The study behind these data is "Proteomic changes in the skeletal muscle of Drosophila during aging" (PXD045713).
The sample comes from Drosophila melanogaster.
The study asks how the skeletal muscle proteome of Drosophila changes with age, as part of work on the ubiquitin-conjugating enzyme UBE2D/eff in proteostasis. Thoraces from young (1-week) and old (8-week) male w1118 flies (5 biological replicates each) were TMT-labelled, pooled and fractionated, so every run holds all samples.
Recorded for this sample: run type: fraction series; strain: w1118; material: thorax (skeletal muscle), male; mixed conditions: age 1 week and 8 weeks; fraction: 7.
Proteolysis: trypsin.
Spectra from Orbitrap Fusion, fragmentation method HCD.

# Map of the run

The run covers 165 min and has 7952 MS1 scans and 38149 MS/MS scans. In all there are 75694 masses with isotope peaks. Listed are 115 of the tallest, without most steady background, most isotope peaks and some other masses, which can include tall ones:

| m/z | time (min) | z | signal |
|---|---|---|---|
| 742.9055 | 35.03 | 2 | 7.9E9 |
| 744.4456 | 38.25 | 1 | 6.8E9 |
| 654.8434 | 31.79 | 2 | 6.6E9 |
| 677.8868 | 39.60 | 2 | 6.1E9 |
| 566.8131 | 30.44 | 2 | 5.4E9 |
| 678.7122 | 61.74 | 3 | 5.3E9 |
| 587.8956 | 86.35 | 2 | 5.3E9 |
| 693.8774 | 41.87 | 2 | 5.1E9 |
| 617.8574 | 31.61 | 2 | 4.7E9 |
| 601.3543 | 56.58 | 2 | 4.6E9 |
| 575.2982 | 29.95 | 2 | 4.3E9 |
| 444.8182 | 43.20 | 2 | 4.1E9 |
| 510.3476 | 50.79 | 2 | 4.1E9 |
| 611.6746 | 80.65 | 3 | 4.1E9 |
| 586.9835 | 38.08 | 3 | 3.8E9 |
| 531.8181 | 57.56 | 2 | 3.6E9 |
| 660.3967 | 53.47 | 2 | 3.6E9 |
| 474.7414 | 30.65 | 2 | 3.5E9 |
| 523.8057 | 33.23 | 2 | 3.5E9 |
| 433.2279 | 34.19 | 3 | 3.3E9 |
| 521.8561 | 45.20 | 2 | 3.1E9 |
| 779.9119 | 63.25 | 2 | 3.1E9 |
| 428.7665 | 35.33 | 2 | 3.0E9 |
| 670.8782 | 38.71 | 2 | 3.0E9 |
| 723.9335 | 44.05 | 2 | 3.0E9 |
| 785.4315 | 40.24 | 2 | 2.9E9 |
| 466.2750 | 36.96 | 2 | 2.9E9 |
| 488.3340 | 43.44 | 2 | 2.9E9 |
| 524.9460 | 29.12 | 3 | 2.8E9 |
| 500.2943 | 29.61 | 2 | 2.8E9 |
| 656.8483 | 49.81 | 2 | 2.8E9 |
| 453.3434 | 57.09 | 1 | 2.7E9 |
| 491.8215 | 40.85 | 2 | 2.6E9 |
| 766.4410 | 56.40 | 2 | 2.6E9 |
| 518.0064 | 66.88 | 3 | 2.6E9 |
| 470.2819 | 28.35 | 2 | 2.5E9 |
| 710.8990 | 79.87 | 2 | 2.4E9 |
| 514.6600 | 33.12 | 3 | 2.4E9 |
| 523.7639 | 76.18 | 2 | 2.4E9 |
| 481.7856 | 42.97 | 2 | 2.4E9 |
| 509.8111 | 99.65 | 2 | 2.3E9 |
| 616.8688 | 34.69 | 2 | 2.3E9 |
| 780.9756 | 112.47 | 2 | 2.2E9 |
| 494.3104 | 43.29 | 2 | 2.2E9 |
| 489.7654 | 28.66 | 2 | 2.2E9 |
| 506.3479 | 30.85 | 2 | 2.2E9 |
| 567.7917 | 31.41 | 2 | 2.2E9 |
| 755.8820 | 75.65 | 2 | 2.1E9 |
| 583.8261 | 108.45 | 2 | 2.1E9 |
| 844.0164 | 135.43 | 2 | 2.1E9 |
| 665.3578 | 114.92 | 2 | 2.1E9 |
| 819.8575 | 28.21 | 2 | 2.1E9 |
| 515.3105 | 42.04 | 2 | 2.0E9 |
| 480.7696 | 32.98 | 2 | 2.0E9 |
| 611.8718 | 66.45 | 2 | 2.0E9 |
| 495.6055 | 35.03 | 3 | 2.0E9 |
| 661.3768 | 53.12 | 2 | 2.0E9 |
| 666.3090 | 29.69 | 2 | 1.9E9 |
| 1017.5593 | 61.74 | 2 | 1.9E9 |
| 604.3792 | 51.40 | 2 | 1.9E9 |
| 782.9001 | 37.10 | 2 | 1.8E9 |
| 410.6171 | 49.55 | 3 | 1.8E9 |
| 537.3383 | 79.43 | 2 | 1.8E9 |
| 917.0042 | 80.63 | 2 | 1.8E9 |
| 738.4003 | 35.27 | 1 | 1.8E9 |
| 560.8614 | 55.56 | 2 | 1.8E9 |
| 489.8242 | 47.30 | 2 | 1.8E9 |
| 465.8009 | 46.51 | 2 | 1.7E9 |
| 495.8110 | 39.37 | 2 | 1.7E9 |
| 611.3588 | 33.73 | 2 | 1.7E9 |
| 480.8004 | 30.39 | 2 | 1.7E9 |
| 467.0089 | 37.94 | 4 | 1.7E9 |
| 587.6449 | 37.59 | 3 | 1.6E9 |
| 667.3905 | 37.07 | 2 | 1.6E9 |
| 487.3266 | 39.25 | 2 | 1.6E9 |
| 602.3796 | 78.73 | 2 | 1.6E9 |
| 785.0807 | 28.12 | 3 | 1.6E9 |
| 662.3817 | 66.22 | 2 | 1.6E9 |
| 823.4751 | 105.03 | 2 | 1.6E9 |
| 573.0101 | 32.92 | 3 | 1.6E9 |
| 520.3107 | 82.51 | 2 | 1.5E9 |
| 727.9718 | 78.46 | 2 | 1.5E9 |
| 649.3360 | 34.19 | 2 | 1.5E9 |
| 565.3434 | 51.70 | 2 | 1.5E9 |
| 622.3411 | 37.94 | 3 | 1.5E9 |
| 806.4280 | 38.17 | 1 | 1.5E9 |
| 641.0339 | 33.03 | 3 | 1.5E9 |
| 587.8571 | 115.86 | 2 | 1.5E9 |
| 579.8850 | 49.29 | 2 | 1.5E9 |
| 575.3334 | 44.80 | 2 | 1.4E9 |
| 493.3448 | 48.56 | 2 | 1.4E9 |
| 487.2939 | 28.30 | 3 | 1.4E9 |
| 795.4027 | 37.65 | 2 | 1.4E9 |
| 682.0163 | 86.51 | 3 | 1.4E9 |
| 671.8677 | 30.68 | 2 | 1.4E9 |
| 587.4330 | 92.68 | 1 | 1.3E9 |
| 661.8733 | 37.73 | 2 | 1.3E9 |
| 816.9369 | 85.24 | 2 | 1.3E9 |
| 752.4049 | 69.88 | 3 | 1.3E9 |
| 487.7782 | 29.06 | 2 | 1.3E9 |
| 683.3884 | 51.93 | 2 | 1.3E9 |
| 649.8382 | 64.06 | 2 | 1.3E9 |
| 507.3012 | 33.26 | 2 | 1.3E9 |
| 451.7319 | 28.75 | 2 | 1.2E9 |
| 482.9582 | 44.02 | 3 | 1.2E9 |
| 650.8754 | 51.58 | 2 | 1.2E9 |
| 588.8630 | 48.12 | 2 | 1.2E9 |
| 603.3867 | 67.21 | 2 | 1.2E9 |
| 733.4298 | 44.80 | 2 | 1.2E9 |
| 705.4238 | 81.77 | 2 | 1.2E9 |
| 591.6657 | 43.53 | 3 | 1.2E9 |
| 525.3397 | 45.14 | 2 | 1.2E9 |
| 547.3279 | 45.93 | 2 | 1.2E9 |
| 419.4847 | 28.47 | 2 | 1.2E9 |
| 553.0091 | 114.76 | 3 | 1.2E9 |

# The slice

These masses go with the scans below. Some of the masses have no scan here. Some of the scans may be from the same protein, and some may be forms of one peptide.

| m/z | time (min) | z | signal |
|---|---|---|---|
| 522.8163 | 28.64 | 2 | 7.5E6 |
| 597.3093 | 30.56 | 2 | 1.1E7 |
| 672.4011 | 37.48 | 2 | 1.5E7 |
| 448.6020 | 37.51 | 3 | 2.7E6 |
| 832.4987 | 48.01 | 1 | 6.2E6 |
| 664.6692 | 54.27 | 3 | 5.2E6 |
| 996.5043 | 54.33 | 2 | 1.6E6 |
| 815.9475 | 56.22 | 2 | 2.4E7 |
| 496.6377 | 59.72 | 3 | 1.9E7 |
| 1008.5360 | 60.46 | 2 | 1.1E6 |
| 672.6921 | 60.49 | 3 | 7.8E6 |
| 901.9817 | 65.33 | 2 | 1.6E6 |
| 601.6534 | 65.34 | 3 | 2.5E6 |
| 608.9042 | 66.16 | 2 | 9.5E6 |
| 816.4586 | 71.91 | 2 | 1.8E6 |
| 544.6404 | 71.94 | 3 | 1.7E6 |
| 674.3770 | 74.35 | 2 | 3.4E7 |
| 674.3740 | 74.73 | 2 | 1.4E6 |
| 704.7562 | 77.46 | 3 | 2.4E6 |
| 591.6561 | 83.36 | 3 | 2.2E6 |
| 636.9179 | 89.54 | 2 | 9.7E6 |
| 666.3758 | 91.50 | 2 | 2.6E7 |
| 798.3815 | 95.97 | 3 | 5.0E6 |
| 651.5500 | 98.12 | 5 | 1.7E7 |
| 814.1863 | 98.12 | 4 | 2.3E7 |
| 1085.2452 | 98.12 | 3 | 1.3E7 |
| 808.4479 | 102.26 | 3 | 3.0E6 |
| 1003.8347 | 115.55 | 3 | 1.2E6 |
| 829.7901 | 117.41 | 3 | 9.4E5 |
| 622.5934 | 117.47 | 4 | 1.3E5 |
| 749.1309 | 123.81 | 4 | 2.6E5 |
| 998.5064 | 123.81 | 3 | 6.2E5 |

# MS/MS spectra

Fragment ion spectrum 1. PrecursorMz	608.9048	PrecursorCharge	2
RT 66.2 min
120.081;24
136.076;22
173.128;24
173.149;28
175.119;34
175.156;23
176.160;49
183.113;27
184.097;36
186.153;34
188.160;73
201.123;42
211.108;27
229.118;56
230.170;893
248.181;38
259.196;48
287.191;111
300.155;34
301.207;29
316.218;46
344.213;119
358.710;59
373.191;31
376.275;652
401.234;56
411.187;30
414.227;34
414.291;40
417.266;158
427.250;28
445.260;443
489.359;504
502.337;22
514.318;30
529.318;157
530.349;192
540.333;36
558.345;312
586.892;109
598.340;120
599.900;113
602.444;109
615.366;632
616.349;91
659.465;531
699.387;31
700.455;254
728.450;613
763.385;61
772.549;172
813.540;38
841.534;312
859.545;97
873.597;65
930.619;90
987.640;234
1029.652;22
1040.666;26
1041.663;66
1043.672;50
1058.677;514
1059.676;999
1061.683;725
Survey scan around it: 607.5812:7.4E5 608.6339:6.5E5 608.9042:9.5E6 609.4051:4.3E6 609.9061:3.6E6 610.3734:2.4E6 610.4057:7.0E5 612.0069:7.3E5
Call: (tmt)-GGTIGILK(tmt) (prob. 99%)
From: Protein HGH1 homolog (CG6073, Q9VBG6)
Peak annotations: tag ion 230.170, a1 259.196, b1 287.191, a2 316.218, b2 344.213, y1 376.275, a3 417.266, b3-H2O 427.250, b3 445.260, y2 489.359, a4 530.349, b4-H2O 540.333, b4 558.345, p-H2O++ 599.900, y3 602.444, b5 615.366, y4 659.465, a6 700.455, b6 728.450, y5 772.549, a7 813.540, b7 841.534, y6 873.597, y7 930.619

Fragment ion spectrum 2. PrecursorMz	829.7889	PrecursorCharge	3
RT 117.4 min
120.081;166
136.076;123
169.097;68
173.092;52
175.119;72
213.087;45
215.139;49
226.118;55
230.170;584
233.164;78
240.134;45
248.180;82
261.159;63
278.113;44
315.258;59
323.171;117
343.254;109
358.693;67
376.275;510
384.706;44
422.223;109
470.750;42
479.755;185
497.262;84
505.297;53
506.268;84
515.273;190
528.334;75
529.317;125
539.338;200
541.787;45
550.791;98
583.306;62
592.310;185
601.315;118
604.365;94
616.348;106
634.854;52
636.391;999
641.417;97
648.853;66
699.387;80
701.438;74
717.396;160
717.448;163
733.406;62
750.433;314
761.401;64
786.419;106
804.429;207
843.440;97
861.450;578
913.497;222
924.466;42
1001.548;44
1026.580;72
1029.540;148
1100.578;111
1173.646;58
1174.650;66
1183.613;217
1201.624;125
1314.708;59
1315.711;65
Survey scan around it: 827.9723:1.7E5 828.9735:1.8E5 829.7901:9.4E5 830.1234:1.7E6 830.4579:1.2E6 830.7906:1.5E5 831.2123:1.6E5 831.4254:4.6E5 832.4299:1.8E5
Call: (tmt)-IGESTSGPAATLFIYNPYK(tmt) (prob. 99%)
From: Rhomboid-4 (rho-4, Q9VYW6)
Peak annotations: imm. F 120.081, imm. Y 136.076, int. PA 169.097, int. AT 173.092, int. TL 215.139, int. GPA 226.118, tag ion 230.170, int. LF-CO 233.164, int. PAA 240.134, int. LF 261.159, int. YN 278.113, a1 315.258, b1 343.254, y1 376.275, b3 529.317, y2 539.338, b4 616.348, y3 636.391, b5-H2O 699.387, b5 717.396, y4-NH3 733.406, y4 750.433, b6-H2O 786.419, b6 804.429, b7-H2O 843.440, b7 861.450, y5 913.497, a9 1001.548, y6 1026.580, b9 1029.540, b10 1100.578, y7 1173.646, y7 13C 1174.650, b11-H2O 1183.613, b11 1201.624, b12 1314.708, b12 13C 1315.711

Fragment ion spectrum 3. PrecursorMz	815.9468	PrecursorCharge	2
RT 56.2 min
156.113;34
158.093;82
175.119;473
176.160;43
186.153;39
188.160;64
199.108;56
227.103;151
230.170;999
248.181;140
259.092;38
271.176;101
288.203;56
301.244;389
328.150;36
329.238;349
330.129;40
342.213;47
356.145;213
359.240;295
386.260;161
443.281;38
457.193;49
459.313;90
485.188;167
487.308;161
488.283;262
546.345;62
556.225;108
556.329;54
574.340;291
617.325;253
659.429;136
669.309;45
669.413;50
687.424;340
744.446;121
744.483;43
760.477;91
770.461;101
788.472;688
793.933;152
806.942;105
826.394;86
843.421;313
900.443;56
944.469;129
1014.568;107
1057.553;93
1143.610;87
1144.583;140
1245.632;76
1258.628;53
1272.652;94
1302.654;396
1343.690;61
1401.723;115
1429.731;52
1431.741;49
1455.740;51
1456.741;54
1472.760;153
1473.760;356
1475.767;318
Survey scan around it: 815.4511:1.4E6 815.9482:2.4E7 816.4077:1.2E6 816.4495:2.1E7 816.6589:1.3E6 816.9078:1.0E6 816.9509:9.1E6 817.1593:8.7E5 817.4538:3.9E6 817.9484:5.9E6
Call: (tmt)-VGTSLTPEEEALR (prob. 99%)
From: Probable nucleoporin Nup54 (Nup54, Q9V6B9)
Peak annotations: y1-NH3 158.093, y1 175.119, int. TP 199.108, int. PE 227.103, tag ion 230.170, int. EE 259.092, y2-NH3 271.176, y2 288.203, a1 301.244, int. TPE 328.150, b1 329.238, int. EEA 330.129, y3-NH3 342.213, int. PEE 356.145, y3 359.240, b2 386.260, int. TPEE 457.193, a3 459.313, int. PEEE 485.188, b3 487.308, y4 488.283, a4 546.345, int. PEEEA 556.225, b4-H2O 556.329, b4 574.340, y5 617.325, a5 659.429, int. PEEEAL 669.309, b5-H2O 669.413, b5 687.424, a6 760.477, b6-H2O 770.461, b6 788.472, p-H2O++ 806.942, y7-NH3 826.394, y7 843.421, y8 944.469, b8 1014.568, y9 1057.553, b9 1143.610, y10 1144.583, y11 1245.632, b10 1272.652, y12 1302.654, b11 1343.690

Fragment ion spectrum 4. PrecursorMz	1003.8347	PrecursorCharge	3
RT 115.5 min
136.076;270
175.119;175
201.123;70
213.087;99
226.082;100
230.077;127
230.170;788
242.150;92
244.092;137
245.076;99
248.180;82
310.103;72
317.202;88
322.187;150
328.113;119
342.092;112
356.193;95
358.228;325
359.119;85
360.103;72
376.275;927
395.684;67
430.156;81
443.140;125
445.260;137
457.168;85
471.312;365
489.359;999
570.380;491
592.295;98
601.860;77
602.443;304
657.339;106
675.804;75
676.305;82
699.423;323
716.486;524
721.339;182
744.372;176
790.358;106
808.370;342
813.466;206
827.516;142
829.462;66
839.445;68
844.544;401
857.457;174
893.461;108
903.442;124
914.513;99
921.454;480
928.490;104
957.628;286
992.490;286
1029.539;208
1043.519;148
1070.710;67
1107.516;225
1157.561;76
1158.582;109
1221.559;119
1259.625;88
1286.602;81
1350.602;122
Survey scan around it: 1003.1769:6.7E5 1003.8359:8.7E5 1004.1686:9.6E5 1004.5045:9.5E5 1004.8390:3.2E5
Call: (tmt)-SQM(ox)ESIADNEEDDETLLQNILK(tmt) (prob. 99%)
From: IP09819p (Dmel\CG15602, Q4QQ70)
Peak annotations: int. SI 201.123, int. NE-H2O 226.082, int. DN 230.077, tag ion 230.170, int. LQ 242.150, int. NE 244.092, int. ED 245.076, b1 317.202, int. EDD-H2O 342.092, int. LQN 356.193, int. DNE 359.119, int. EDD 360.103, y1 376.275, int. ADNE 430.156, b2 445.260, y2 489.359, b3 592.295, y3 602.443, b4-CH4SO 657.339, y4 716.486, b4 721.339, b5-CH4SO 744.372, b5-H2O 790.358, b5 808.370, y5-NH3 827.516, y5 844.544, b6-CH4SO 857.457, a6 893.461, b6-H2O 903.442, b6 921.454, b7-CH4SO 928.490, y6 957.628, b7 992.490, b8-CH4SO 1043.519, y7 1070.710, b8 1107.516, b9-CH4SO 1157.561, b9 1221.559, b10-CH4SO 1286.602, b10 1350.602

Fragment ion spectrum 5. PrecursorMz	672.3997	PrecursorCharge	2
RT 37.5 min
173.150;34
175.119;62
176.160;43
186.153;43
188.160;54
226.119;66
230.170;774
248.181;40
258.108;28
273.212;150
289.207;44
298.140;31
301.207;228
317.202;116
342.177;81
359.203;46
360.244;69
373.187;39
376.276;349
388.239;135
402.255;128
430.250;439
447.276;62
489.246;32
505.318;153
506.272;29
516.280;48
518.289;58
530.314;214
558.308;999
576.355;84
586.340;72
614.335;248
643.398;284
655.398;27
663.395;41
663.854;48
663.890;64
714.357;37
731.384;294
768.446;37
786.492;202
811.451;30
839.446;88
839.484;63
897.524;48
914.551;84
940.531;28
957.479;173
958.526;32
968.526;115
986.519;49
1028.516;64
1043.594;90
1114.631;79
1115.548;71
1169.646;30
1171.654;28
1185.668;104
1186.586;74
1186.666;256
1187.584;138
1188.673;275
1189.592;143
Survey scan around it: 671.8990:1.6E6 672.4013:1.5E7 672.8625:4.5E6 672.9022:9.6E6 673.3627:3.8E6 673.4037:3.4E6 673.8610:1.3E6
Call: (tmt)-AEQLPAEK(tmt) (prob. 98%)
From: Phagocyte signaling-impaired protein (psidin, Q9VDQ7)
Peak annotations: tag ion 230.170, int. EQ 258.108, a1 273.212, int. PAE 298.140, b1 301.207, y1 376.276, a2 402.255, b2 430.250, y2 505.318, a3 530.314, b3 558.308, y3 576.355, y4-H2O 655.398, p-H2O++ 663.395, p-NH3++ 663.890, b5 768.446, y5 786.492, b6 839.484, y6-NH3 897.524, y6 914.551, a7 940.531, b7 968.526, y7 1043.594

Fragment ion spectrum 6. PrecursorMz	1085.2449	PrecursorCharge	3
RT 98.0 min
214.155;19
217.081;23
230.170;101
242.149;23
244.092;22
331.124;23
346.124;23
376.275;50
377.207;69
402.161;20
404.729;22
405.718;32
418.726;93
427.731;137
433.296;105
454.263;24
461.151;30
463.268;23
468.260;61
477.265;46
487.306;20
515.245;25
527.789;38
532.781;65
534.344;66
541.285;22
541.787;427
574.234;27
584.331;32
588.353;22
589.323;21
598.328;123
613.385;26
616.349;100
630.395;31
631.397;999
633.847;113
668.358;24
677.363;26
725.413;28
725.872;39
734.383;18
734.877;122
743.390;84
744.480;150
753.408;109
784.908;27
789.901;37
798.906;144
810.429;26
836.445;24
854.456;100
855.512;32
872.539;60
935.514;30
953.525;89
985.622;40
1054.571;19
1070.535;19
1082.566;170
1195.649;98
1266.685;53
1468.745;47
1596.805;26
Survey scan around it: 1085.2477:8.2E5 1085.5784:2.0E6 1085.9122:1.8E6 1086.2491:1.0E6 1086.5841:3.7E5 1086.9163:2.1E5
Call: (tmt)-GLSEHTVEIASDQIVDTDELQIPTGK(tmt) (prob. 99%)
From: Galactose mutarotase (CG32444-RA, B5RJN5)
Peak annotations: int. QI-CO 214.155, int. SE 217.081, tag ion 230.170, int. QI 242.149, int. DQ 244.092, int. SDQ 331.124, int. TDE 346.124, y1 376.275, b5++ 377.207, int. ASDQ 402.161, b6-H2O++ 418.726, b6++ 427.731, y2 433.296, int. DTDE 461.151, b7-H2O++ 468.260, b7++ 477.265, b3 487.306, b8-H2O++ 532.781, y3 534.344, b8++ 541.787, a4 588.353, b9-H2O++ 589.323, b9++ 598.328, y4-H2O 613.385, b4 616.349, y4 631.397, b10++ 633.847, b11-H2O++ 668.358, b11++ 677.363, a5 725.413, b12-H2O++ 725.872, b12++ 734.877, y5 744.480, b5 753.408, b13-H2O++ 789.901, b13++ 798.906, b6-H2O 836.445, b6 854.456, y6-NH3 855.512, y6 872.539, b7-H2O 935.514, b7 953.525, y7 985.622, a8 1054.571, b18++ 1070.535, b8 1082.566, b9 1195.649, b10 1266.685, b12 1468.745, b13 1596.805

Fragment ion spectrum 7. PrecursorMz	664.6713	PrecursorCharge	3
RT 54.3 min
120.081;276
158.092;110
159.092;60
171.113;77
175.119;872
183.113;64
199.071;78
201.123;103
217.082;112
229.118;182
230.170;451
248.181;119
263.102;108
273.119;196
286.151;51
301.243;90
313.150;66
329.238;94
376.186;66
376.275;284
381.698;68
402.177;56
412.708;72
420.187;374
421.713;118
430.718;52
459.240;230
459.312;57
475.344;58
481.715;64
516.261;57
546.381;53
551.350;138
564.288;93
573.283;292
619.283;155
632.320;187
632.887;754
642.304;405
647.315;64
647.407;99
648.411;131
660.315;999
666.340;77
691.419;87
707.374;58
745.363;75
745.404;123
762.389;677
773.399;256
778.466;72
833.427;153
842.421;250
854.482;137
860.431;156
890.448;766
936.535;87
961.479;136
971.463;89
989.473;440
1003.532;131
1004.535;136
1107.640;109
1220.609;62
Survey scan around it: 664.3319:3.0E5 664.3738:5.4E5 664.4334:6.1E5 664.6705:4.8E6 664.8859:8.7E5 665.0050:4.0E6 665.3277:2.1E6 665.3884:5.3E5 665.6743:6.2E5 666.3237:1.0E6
Call: (tmt)-GGDGGSISEIGAPTNFQR (prob. 99%)
From: non-specific serine/threonine protein kinase (Pak3, A0A0B4KGS4)
Peak annotations: imm. F 120.081, y1-NH3 158.092, int. IG 171.113, y1 175.119, int. SI-H2O 183.113, int. SE-H2O 199.071, int. SI 201.123, int. SE 217.082, tag ion 230.170, y2-NH3 286.151, int. PTN 313.150, y6++ 381.698, b3 459.240, b4 516.261, y4 564.288, b5 573.283, a6 632.320, b6-H2O 642.304, b6 660.315, y6-NH3 745.363, a7 745.404, y6 762.389, b7 773.399, y7 833.427, b8-H2O 842.421, b8 860.431, y8 890.448, a9 961.479, b9-H2O 971.463, b9 989.473, y9 1003.532, y9 13C 1004.535

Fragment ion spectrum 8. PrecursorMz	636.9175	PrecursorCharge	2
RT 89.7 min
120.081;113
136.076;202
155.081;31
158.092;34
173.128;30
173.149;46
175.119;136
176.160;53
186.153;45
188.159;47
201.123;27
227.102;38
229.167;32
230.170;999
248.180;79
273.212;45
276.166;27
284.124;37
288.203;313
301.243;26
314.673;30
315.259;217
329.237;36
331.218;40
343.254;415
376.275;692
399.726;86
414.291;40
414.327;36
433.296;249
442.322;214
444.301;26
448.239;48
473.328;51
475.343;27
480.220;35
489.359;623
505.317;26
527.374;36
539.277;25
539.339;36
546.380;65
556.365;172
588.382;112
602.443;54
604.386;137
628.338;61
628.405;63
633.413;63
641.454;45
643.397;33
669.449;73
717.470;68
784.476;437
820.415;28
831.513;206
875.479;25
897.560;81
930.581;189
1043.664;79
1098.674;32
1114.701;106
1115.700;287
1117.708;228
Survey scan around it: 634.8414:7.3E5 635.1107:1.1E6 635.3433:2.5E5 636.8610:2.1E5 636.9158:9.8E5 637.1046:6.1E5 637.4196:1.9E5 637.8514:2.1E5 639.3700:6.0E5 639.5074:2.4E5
Call: (tmt)-LVNLDIK(tmt) (prob. 99%)
From: AT04450p (CG11891, Q8T4C5)
Peak annotations: tag ion 230.170, a1 315.259, b1 343.254, y1 376.275, a2 414.327, b2 442.322, y2 489.359, b3-NH3 539.339, b3 556.365, y3 604.386, p-NH3++ 628.405, a4 641.454, b4 669.449, y4 717.470, b5 784.476, y5 831.513, b6 897.560, y6 930.581

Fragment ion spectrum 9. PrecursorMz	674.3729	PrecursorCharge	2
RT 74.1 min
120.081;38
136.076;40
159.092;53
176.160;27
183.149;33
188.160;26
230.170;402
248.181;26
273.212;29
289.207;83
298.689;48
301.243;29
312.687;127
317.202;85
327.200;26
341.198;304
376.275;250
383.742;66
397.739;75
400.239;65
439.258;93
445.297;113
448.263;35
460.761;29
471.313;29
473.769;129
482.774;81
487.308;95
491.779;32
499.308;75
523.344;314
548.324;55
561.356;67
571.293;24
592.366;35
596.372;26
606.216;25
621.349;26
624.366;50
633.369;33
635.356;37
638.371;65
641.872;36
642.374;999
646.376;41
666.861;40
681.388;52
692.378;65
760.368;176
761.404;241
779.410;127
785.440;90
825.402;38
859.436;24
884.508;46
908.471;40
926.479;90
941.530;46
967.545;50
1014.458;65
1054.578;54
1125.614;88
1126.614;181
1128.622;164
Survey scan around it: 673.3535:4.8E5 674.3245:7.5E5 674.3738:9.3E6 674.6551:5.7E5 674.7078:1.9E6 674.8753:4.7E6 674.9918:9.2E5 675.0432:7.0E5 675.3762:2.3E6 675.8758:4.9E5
Call: (tmt)-SM(ox)VFDFK(tmt) (prob. 99%)
From: Eucalyptus, isoform B (euc, A0A0B4K7H3)
Peak annotations: imm. F 120.081, tag ion 230.170, a1 289.207, b1 317.202, y1 376.275, b2-CH4SO 400.239, b3-CH4SO 499.308, y2 523.344, y3-NH3 621.349, y3 638.371, p-CH4SO++ 642.374, b4-CH4SO 646.376, b5-CH4SO 761.404, y4 785.440, b5 825.402, y5 884.508, b6-CH4SO 908.471, y6-CH4SO 967.545

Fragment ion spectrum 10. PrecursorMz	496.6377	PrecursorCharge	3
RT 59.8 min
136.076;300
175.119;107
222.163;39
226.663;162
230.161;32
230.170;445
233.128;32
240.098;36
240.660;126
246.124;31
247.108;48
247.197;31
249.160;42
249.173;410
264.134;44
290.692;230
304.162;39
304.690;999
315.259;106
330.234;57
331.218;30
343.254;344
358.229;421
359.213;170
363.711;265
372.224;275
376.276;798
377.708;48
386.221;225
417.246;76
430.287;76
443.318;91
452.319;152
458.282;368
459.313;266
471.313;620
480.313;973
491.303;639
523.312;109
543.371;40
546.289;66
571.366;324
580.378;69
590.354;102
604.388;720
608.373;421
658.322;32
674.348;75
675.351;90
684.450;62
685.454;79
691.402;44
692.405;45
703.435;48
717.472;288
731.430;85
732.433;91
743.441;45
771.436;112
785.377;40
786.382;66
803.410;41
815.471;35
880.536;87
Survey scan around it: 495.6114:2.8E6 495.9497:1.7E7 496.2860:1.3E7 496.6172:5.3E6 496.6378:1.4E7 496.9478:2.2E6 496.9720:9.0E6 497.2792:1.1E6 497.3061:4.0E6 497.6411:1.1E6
Call: (tmt)-LHQYLLDK(tmt) (prob. 99%)
From: Choline O-acetyltransferase (ChAT, P07668)
Peak annotations: imm. Y 136.076, tag ion 230.170, b2++ 240.660, b3++ 304.690, a1 315.259, b1 343.254, y1 376.276, b4-NH3++ 377.708, b4++ 386.221, a2 452.319, b2 480.313, y2 491.303, a3 580.378, y3 604.388, b3 608.373, y4 717.472, a4 743.441, b4 771.436, y5 880.536

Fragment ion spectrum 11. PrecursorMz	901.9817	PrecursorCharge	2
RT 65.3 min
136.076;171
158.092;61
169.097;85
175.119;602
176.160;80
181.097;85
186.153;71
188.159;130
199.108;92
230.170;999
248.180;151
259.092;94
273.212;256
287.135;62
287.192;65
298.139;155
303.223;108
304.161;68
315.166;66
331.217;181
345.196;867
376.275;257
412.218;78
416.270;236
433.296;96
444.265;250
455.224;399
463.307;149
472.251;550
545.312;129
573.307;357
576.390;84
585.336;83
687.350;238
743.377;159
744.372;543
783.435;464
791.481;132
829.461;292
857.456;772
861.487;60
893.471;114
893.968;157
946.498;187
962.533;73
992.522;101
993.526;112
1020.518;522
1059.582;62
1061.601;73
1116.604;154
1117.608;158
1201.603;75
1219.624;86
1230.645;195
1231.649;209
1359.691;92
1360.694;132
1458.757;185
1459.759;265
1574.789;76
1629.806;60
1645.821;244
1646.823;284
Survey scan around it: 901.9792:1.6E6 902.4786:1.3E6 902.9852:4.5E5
Call: (tmt)-DVENGLYPTIPAER (prob. 99%)
From: Rhomboid-4 (rho-4, Q9VYW6)
Peak annotations: imm. Y 136.076, y1-NH3 158.092, int. PA 169.097, y1 175.119, int. PT-H2O 181.097, int. PT 199.108, tag ion 230.170, y2-NH3 287.135, int. PAE 298.139, y2 304.161, b1 345.196, a2 416.270, b2 444.265, y4-NH3 455.224, y4 472.251, a3 545.312, b3 573.307, y5 585.336, b4 687.350, b5 744.372, y7 783.435, a6 829.461, b6 857.456, p-NH3++ 893.471, p-NH3++ 13C 893.968, y8 946.498, a7 992.522, a7 13C 993.526, b7 1020.518, y9 1059.582, y10 1116.604, y10 13C 1117.608, b9-NH3 1201.603, y11 1230.645, y11 13C 1231.649, y12 1359.691, y12 13C 1360.694, y13 1458.757, y13 13C 1459.759

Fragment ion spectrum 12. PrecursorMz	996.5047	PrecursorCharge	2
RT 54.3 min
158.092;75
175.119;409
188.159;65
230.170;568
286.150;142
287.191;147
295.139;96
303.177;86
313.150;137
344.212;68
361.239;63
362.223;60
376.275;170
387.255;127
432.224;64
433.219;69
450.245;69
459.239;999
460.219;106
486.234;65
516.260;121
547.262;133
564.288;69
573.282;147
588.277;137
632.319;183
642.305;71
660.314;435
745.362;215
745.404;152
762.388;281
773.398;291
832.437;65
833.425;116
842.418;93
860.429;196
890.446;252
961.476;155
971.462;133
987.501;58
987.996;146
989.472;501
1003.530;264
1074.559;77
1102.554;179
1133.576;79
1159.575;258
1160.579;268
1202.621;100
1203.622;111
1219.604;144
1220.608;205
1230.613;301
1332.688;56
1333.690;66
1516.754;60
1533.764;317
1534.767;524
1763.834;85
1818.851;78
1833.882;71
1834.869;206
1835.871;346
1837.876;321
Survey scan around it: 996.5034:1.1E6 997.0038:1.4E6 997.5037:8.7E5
Same neutral mass as scan 7, at another charge and at about the same time. Shared peaks include scan 7's b8, b9, y1, y4, y6, y7, y8 and y9.
Call: (tmt)-GGDGGSISEIGAPTNFQR (prob. 99%)
From: non-specific serine/threonine protein kinase (Pak3, A0A0B4KGS4)
Peak annotations: y1-NH3 158.092, y1 175.119, tag ion 230.170, y2-NH3 286.150, b1 287.191, int. PTN-H2O 295.139, y2 303.177, int. PTN 313.150, b2 344.212, y3-NH3 433.219, y3 450.245, b3 459.239, int. PTNF 460.219, b4 516.260, y4-NH3 547.262, y4 564.288, b5 573.282, int. PTNFQ 588.277, a6 632.319, b6-H2O 642.305, b6 660.314, y6-NH3 745.362, a7 745.404, y6 762.388, b7 773.398, a8 832.437, y7 833.425, b8-H2O 842.418, b8 860.429, y8 890.446, a9 961.476, b9-H2O 971.462, p-H2O++ 987.501, p-NH3++ 987.996, b9 989.472, y9 1003.530, a10 1074.559, b10 1102.554, b11 1159.575, b11 13C 1160.579, a12 1202.621, a12 13C 1203.622, y11 1219.604, y11 13C 1220.608, b12 1230.613, y12 1332.688, y12 13C 1333.690, y15 1533.764, y15 13C 1534.767

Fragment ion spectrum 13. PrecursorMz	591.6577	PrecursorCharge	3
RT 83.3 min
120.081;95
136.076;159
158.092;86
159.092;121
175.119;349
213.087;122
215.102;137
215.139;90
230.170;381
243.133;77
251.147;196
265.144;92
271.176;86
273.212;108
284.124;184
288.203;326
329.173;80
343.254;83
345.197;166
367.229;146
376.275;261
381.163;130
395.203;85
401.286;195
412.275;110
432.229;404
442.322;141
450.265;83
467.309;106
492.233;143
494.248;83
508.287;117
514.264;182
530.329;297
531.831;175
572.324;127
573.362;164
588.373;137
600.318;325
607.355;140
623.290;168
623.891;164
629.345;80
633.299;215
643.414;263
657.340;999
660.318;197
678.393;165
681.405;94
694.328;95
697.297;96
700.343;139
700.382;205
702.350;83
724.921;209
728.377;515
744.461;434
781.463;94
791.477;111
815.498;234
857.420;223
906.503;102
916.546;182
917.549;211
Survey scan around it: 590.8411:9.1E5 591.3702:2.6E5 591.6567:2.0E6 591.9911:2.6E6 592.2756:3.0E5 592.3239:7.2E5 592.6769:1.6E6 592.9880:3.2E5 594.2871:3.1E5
Call: (tmt)-DSPAGAETATLELLR (prob. 99%)
From: Phagocyte signaling-impaired protein (psidin, Q9VDQ7)
Peak annotations: y1-NH3 158.092, y1 175.119, int. TL 215.139, tag ion 230.170, int. LE 243.133, y2-NH3 271.176, y2 288.203, b1 345.197, y3 401.286, b2 432.229, y8-NH3++ 450.265, y4 530.329, a4 572.324, b4 600.318, a5 629.345, y5 643.414, b5 657.340, a6 700.382, b6 728.377, y6 744.461, y7 815.498, b7 857.420, y8 916.546, y8 13C 917.549

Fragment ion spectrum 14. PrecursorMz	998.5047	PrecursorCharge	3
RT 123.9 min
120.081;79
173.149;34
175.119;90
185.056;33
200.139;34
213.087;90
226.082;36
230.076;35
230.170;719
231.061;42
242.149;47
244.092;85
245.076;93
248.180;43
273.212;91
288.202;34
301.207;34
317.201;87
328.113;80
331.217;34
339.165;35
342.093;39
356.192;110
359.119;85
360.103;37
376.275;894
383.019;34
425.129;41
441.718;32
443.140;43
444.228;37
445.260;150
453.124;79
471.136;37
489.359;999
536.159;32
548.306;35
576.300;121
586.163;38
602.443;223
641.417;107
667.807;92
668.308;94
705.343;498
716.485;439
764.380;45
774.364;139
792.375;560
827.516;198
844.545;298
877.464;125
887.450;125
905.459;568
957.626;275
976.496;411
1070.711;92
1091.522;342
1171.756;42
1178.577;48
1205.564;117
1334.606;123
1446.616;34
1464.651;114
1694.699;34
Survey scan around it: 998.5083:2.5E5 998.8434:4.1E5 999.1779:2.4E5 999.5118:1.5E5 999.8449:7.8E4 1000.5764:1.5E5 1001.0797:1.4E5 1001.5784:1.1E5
Compared with scan 4, this peptide measures about 15.99 Da lighter. Shared peaks include that scan's b2, y1, y2, y3, y4, y5, y6 and y7. Shifted by that mass: that scan's b3 to 576.300, b4 to 705.343, b5 to 792.375, b6 to 905.459, b7 to 976.496.
Call: (tmt)-SQMESIADNEEDDETLLQNILK(tmt) (prob. 99%)
From: IP09819p (Dmel\CG15602, Q4QQ70)
Peak annotations: int. NE-H2O 226.082, int. DN 230.076, tag ion 230.170, int. DD 231.061, int. LQ 242.149, int. NE 244.092, int. ED 245.076, b1 317.201, int. EDD-H2O 342.093, int. LQN 356.192, int. DNE 359.119, int. EDD 360.103, y1 376.275, b2 445.260, y2 489.359, a3 548.306, b3 576.300, y3 602.443, b4 705.343, y4 716.485, a5 764.380, b5-H2O 774.364, b5 792.375, y5-NH3 827.516, y5 844.545, a6 877.464, b6-H2O 887.450, b6 905.459, y6 957.626, b7 976.496, y7 1070.711, b8 1091.522, y8 1171.756, b9 1205.564, b10 1334.606, b11-NH3 1446.616

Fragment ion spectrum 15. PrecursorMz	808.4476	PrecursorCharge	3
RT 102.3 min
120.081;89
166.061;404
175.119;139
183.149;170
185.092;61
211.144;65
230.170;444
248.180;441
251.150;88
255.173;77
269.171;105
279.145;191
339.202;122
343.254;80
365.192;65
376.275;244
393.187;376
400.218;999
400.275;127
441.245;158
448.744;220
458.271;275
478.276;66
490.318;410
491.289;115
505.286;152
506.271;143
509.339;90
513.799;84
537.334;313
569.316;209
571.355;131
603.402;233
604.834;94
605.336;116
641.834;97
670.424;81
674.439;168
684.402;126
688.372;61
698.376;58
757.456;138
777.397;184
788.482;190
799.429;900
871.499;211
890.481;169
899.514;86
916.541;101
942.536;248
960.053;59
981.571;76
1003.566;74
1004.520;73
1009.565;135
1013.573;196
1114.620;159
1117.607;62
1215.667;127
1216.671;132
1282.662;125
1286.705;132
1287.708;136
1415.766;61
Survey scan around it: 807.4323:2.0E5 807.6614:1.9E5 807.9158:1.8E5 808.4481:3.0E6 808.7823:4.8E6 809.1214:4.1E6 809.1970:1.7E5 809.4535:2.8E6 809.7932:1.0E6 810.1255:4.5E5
Call: (tmt)-LGHFDPLQATTAANSVLPSVR (prob. 99%)
From: RH57813p (Shc, Q6NPB1)
Peak annotations: imm. F 120.081, y1 175.119, int. PL-CO 183.149, int. PS 185.092, int. PL 211.144, tag ion 230.170, b3++ 269.171, int. PLQ 339.202, b1 343.254, b5++ 400.218, b2 400.275, y4-NH3 441.245, b6++ 448.744, y4 458.271, b7++ 505.286, a3 509.339, b3 537.334, b8++ 569.316, y5 571.355, b9++ 604.834, b9++ 13C 605.336, y6 670.424, b4 684.402, y7 757.456, b5 799.429, y8 871.499, y9 942.536, a7 981.571, b7 1009.565, y10 1013.573, y11 1114.620, y12 1215.667, y12 13C 1216.671, y13 1286.705, y13 13C 1287.708

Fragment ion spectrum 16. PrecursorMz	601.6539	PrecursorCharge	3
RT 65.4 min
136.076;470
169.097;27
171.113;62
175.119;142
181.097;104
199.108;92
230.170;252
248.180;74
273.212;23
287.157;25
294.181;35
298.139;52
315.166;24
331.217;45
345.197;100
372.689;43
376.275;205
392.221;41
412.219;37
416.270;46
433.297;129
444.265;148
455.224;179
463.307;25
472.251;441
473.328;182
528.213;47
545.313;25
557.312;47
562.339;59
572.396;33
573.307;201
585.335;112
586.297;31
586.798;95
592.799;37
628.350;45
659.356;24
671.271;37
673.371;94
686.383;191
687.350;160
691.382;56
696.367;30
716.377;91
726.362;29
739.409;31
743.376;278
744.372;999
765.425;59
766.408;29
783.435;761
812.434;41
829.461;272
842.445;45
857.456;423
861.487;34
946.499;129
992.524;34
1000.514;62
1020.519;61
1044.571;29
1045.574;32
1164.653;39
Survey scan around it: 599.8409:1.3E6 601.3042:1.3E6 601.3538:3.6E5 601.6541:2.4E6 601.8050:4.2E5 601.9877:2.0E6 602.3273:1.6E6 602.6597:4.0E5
Same neutral mass as scan 11, in a different charge state and at about the same time. The peaks in common include that scan's b5, b6, b7, y1, y4, y5, y7 and y8.
Call: (tmt)-DVENGLYPTIPAER (prob. 99%)
From: Rhomboid-4 (rho-4, Q9VYW6)
Peak annotations: imm. Y 136.076, int. PA 169.097, int. GL 171.113, y1 175.119, int. PT-H2O 181.097, int. PT 199.108, tag ion 230.170, int. PAE 298.139, b1 345.197, y7++ 392.221, a2 416.270, b2 444.265, y4-NH3 455.224, y4 472.251, a3 545.313, b3 573.307, y5 585.335, a4 659.356, y6 686.383, b4 687.350, a5 716.377, b5-H2O 726.362, b5 744.372, y7-H2O 765.425, y7-NH3 766.408, y7 783.435, a6 829.461, b6 857.456, y8 946.499, a7 992.524, b7 1020.519

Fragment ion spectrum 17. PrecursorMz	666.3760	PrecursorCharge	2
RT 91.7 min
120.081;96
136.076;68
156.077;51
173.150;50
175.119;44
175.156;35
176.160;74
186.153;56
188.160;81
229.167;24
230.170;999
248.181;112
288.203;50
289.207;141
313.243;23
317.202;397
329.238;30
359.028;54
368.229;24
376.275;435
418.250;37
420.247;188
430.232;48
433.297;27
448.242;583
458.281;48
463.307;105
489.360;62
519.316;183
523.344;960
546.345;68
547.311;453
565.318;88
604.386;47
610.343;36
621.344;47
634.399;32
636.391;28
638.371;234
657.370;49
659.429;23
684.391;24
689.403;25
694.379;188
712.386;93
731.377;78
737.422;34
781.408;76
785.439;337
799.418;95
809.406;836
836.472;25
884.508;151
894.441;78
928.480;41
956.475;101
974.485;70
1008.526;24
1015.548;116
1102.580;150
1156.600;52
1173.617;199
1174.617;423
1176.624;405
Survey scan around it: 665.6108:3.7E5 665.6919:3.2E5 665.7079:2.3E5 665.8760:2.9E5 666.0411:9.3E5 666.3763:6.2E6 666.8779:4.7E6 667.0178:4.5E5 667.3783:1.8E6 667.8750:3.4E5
Against scan 9, this peptide measures about 15.99 Da lighter. The peaks in common include that scan's b1, y1, y2, y3, y4 and y5. Moved by the same mass: that scan's b5 to 809.406.
Call: (tmt)-SMVFDFK(tmt) (prob. 99%)
From: Eucalyptus, isoform B (euc, A0A0B4K7H3)
Peak annotations: imm. F 120.081, tag ion 230.170, a1 289.207, b1 317.202, y1 376.275, a2 420.247, b2-H2O 430.232, b2 448.242, a3 519.316, y2 523.344, b3 547.311, y3-NH3 621.344, y3 638.371, p-H2O++ 657.370, b4 694.379, a5 781.408, y4 785.439, b5 809.406, y5 884.508, a6 928.480, b6 956.475, y6 1015.548

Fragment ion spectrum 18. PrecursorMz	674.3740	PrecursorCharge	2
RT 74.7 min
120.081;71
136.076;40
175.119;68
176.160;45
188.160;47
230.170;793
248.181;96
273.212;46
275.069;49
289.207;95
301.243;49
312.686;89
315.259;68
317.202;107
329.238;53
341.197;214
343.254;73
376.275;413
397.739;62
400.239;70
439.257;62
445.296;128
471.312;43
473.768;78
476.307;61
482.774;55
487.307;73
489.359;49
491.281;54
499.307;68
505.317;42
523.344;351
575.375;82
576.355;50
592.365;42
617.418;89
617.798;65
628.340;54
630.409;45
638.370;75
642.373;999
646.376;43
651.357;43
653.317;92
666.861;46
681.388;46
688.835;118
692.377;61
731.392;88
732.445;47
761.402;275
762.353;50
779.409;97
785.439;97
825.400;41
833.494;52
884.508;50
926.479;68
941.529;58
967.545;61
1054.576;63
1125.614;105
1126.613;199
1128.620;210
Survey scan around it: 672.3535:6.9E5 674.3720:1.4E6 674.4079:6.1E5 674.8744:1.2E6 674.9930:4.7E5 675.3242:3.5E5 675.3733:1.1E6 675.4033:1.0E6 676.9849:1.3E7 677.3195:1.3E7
The same precursor as scan 9. Recurring here: scan 9's b1, b5, y1, y2, y3, y4 and y5.
Call: (tmt)-SM(ox)VFDFK(tmt) (prob. 99%)
From: Eucalyptus, isoform B (euc, A0A0B4K7H3)
Peak annotations: imm. F 120.081, tag ion 230.170, a1 289.207, b1 317.202, y1 376.275, b2-CH4SO 400.239, b3-CH4SO 499.307, y2 523.344, y3 638.370, p-CH4SO++ 642.373, b4-CH4SO 646.376, b5-CH4SO 761.402, y4 785.439, b5 825.400, y5 884.508, y6-CH4SO 967.545

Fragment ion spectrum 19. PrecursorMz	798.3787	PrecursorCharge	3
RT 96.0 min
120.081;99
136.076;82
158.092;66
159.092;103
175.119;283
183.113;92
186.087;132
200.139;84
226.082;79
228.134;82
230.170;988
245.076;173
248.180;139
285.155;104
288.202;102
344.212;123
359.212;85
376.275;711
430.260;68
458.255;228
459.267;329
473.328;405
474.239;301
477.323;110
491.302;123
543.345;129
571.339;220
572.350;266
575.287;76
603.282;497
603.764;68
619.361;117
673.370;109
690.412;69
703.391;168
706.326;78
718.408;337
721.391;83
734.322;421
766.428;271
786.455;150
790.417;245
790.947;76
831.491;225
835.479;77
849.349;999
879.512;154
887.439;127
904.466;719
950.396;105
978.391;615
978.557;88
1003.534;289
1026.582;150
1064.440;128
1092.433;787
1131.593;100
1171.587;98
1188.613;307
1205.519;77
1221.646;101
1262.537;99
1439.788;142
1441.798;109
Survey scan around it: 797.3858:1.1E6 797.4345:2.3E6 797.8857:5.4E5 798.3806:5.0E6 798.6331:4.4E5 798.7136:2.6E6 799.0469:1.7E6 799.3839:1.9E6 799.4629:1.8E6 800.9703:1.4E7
Call: (tmt)-EDEMDENLGQVNSMLGNLR (prob. 99%)
From: Synaptosomal-associated protein (Snap24, Q9VH76)
Peak annotations: y1-NH3 158.092, y1 175.119, int. GQ 186.087, int. NL-CO 200.139, int. NL 228.134, tag ion 230.170, int. DE 245.076, int. NLG 285.155, y2 288.202, b1 359.212, y4 459.267, b2 474.239, y5 572.350, a3 575.287, b3 603.282, y6 703.391, a4 706.326, b4 734.322, y7 790.417, b5 849.349, y8-NH3 887.439, y8 904.466, a6 950.396, b6 978.391, y9 1003.534, a7 1064.440, b7 1092.433, y10 1131.593, y11-NH3 1171.587, y11 1188.613, b8 1205.519, b9 1262.537

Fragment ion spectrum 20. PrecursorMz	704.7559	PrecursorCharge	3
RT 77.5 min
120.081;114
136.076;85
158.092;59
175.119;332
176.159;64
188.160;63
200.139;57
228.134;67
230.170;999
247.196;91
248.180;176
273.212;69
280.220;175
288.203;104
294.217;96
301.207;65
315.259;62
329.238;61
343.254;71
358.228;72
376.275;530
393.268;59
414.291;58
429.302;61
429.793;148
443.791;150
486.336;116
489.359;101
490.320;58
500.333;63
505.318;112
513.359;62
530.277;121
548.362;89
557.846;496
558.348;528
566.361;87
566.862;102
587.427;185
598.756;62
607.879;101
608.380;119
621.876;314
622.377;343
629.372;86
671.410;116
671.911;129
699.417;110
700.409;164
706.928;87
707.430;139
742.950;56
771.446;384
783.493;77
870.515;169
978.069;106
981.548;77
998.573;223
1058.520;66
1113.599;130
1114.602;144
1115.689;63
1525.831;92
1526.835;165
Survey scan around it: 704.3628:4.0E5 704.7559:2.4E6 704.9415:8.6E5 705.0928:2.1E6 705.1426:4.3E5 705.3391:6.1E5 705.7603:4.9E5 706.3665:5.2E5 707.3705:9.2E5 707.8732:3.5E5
Call: (tmt)-K(tmt)PTTIDQVAANLNIR (prob. 99%)
From: Protein suppressor 2 of zeste (Su(z)2, P25172)
Peak annotations: y1-NH3 158.092, y1 175.119, tag ion 230.170, y2 288.203, b1++ 294.217, b3++ 393.268, b4++ 443.791, b5++ 500.333, b6++ 557.846, b6++ 13C 558.348, b1 587.427, b7++ 621.876, b7++ 13C 622.377, y5 629.372, b8++ 671.410, b8++ 13C 671.911, y6 700.409, b9++ 706.928, b9++ 13C 707.430, y7 771.446, y8 870.515, y9-NH3 981.548, y9 998.573, y10 1113.599, y10 13C 1114.602, y14 1525.831, y14 13C 1526.835

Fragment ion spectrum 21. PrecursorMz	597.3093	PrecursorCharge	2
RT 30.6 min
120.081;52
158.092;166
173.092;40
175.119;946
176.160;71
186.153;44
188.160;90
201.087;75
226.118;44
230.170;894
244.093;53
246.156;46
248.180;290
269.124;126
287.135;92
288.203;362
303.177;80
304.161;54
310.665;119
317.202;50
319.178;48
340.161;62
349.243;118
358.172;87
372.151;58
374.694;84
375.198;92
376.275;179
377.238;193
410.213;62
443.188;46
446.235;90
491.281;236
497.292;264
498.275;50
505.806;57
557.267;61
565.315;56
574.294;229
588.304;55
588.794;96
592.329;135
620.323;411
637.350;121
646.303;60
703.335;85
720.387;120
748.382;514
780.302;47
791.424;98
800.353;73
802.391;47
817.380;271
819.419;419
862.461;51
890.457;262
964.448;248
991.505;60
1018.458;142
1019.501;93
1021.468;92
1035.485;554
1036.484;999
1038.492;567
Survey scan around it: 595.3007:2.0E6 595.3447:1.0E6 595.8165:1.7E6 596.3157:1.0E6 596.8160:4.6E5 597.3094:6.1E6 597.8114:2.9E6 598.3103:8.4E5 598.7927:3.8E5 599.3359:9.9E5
Call: (tmt)-FNEQAAER (prob. 99%)
From: Uncharacterized protein, isoform G (CG31554, A0A0B4KGL2)
Peak annotations: imm. F 120.081, y1-NH3 158.092, int. AE-CO 173.092, y1 175.119, int. AE 201.087, tag ion 230.170, int. NE 244.093, y2-NH3 287.135, y2 304.161, a1 349.243, y3-NH3 358.172, int. NEQ 372.151, y3 375.198, b1 377.238, int. NEQA 443.188, y4 446.235, b2 491.281, y5-NH3 557.267, y5 574.294, p-H2O++ 588.304, p-NH3++ 588.794, a3 592.329, b3 620.323, y6 703.335, a4 720.387, b4 748.382, a5 791.424, y7-NH3 800.353, b5-NH3 802.391, y7 817.380, b5 819.419, a6 862.461, b6 890.457, a7 991.505, b7 1019.501

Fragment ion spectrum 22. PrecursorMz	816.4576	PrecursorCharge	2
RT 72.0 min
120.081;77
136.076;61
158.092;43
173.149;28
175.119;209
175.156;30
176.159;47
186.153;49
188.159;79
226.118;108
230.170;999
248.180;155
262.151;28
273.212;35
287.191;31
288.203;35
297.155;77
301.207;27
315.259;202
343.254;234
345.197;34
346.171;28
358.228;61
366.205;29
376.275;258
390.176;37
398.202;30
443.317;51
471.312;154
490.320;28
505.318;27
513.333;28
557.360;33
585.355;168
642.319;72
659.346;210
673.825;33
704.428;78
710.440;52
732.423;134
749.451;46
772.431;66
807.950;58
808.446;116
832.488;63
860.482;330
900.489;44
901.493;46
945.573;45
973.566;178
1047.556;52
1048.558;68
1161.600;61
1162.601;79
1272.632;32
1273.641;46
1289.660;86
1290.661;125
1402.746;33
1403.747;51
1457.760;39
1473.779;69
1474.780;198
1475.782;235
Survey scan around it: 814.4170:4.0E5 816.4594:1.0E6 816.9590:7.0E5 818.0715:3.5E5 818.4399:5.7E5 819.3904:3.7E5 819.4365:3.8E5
Call: (tmt)-LQNFQLPQATSR (prob. 99%)
From: Blue cheese (bchs, Q9VML2)
Peak annotations: imm. F 120.081, y1-NH3 158.092, y1 175.119, int. PQ 226.118, tag ion 230.170, y2 262.151, int. PQA 297.155, a1 315.259, b1 343.254, y3-NH3 346.171, int. QNF 390.176, int. PQAT 398.202, a2 443.317, b2 471.312, a3 557.360, b3 585.355, y6-NH3 642.319, y6 659.346, a4 704.428, b4 732.423, y7 772.431, p-NH3++ 807.950, a5 832.488, b5 860.482, y8 900.489, y8 13C 901.493, a6 945.573, b6 973.566, y9 1047.556, y9 13C 1048.558, y10 1161.600, y10 13C 1162.601, y11-NH3 1272.632, y11-NH3 13C 1273.641, y11 1289.660, y11 13C 1290.661

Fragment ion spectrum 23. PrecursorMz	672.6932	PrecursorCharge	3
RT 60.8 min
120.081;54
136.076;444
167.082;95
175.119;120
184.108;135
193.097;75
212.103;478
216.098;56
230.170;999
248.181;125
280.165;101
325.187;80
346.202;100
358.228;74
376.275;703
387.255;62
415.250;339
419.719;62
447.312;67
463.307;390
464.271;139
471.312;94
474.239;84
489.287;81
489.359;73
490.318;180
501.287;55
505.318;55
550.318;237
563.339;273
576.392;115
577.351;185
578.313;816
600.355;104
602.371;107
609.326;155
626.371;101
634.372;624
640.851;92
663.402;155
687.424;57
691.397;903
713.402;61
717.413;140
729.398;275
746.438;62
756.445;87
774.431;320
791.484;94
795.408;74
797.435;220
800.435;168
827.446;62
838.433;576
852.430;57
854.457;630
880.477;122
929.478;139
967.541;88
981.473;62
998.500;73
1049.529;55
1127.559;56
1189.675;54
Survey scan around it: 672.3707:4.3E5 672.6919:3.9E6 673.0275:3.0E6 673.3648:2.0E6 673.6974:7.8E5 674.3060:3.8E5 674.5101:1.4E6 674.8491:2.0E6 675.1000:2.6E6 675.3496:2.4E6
Call: (tmt)-GQYLM(ox)PNIGYGSNK(tmt) (prob. 99%)
From: Large ribosomal subunit protein eL32 (RpL32, P04359)
Peak annotations: imm. Y 136.076, int. PN-CO 184.108, int. PN 212.103, tag ion 230.170, int. PNI 325.187, y1 376.275, a2 387.255, b2 415.250, y2 490.318, a3 550.318, y3 577.351, b3 578.313, y4 634.372, a4 663.402, b4 691.397, b5-CH4SO 774.431, y5 797.435, b5 838.433, y6 854.457, y7 967.541, b7 1049.529

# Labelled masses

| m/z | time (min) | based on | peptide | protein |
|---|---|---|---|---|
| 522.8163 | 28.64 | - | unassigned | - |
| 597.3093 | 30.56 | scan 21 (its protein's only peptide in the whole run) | (tmt)-FNEQAAER | Uncharacterized protein, isoform G (A0A0B4KGL2) (rests on one peptide) |
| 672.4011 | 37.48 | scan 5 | (tmt)-AEQLPAEK(tmt) | psidin |
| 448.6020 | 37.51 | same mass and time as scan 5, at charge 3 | (tmt)-AEQLPAEK(tmt) | psidin |
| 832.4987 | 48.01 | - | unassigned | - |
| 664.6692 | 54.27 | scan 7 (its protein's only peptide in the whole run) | (tmt)-GGDGGSISEIGAPTNFQR | Pak3 (rests on one peptide) |
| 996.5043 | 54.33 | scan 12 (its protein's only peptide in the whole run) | (tmt)-GGDGGSISEIGAPTNFQR | Pak3 (rests on one peptide) |
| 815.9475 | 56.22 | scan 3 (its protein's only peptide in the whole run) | (tmt)-VGTSLTPEEEALR | Nup54 (rests on one peptide) |
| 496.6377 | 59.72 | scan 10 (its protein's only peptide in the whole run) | (tmt)-LHQYLLDK(tmt) | ChAT (rests on one peptide) |
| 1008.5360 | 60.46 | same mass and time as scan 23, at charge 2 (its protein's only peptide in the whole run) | (tmt)-GQYLM(ox)PNIGYGSNK(tmt) | RpL32 (rests on one peptide) |
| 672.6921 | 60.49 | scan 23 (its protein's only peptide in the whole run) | (tmt)-GQYLM(ox)PNIGYGSNK(tmt) | RpL32 (rests on one peptide) |
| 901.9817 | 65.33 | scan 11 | (tmt)-DVENGLYPTIPAER | rho-4 |
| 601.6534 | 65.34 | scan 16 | (tmt)-DVENGLYPTIPAER | rho-4 |
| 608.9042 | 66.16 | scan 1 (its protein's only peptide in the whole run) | (tmt)-GGTIGILK(tmt) | CG6073 (rests on one peptide) |
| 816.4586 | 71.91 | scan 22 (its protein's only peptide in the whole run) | (tmt)-LQNFQLPQATSR | bchs (rests on one peptide) |
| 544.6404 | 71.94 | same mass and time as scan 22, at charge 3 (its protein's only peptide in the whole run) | (tmt)-LQNFQLPQATSR | bchs (rests on one peptide) |
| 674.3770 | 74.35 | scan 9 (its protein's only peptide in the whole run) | (tmt)-SM(ox)VFDFK(tmt) | euc (rests on one peptide) |
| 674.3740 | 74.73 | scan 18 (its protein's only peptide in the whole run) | (tmt)-SM(ox)VFDFK(tmt) | euc (rests on one peptide) |
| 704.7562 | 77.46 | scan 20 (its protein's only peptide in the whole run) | (tmt)-K(tmt)PTTIDQVAANLNIR | Su(z)2 (rests on one peptide) |
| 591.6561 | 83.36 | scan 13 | (tmt)-DSPAGAETATLELLR | psidin |
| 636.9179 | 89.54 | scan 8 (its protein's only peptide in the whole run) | (tmt)-LVNLDIK(tmt) | AT04450p (Q8T4C5) (rests on one peptide) |
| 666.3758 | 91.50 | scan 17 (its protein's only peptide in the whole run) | (tmt)-SMVFDFK(tmt) | euc (rests on one peptide) |
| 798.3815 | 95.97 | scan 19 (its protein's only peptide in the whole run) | (tmt)-EDEMDENLGQVNSMLGNLR | Snap24 (rests on one peptide) |
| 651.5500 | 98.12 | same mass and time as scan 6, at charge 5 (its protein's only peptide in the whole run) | (tmt)-GLSEHTVEIASDQIVDTDELQIPTGK(tmt) | Galactose mutarotase (B5RJN5) (rests on one peptide) |
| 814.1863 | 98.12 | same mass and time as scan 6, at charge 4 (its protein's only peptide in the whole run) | (tmt)-GLSEHTVEIASDQIVDTDELQIPTGK(tmt) | Galactose mutarotase (B5RJN5) (rests on one peptide) |
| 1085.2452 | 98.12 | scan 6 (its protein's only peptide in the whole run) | (tmt)-GLSEHTVEIASDQIVDTDELQIPTGK(tmt) | Galactose mutarotase (B5RJN5) (rests on one peptide) |
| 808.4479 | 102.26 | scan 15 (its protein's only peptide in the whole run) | (tmt)-LGHFDPLQATTAANSVLPSVR | Shc (rests on one peptide) |
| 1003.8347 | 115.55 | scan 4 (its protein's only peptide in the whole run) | (tmt)-SQM(ox)ESIADNEEDDETLLQNILK(tmt) | IP09819p (Q4QQ70) (rests on one peptide) |
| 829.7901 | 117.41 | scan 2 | (tmt)-IGESTSGPAATLFIYNPYK(tmt) | rho-4 |
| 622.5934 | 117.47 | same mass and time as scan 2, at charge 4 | (tmt)-IGESTSGPAATLFIYNPYK(tmt) | rho-4 |
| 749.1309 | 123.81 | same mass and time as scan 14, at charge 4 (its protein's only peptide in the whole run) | (tmt)-SQMESIADNEEDDETLLQNILK(tmt) | IP09819p (Q4QQ70) (rests on one peptide) |
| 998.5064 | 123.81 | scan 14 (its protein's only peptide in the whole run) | (tmt)-SQMESIADNEEDDETLLQNILK(tmt) | IP09819p (Q4QQ70) (rests on one peptide) |

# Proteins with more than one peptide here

- Scans 2, 11 and 16: 2 peptides of Rhomboid-4 (rho-4, Q9VYW6). These scans cover residues 25-38 and 210-228 of its 417 residues.
- Scans 5 and 13: 2 peptides of Phagocyte signaling-impaired protein (psidin, Q9VDQ7). These scans cover residues 327-334 and 698-712 of its 948 residues.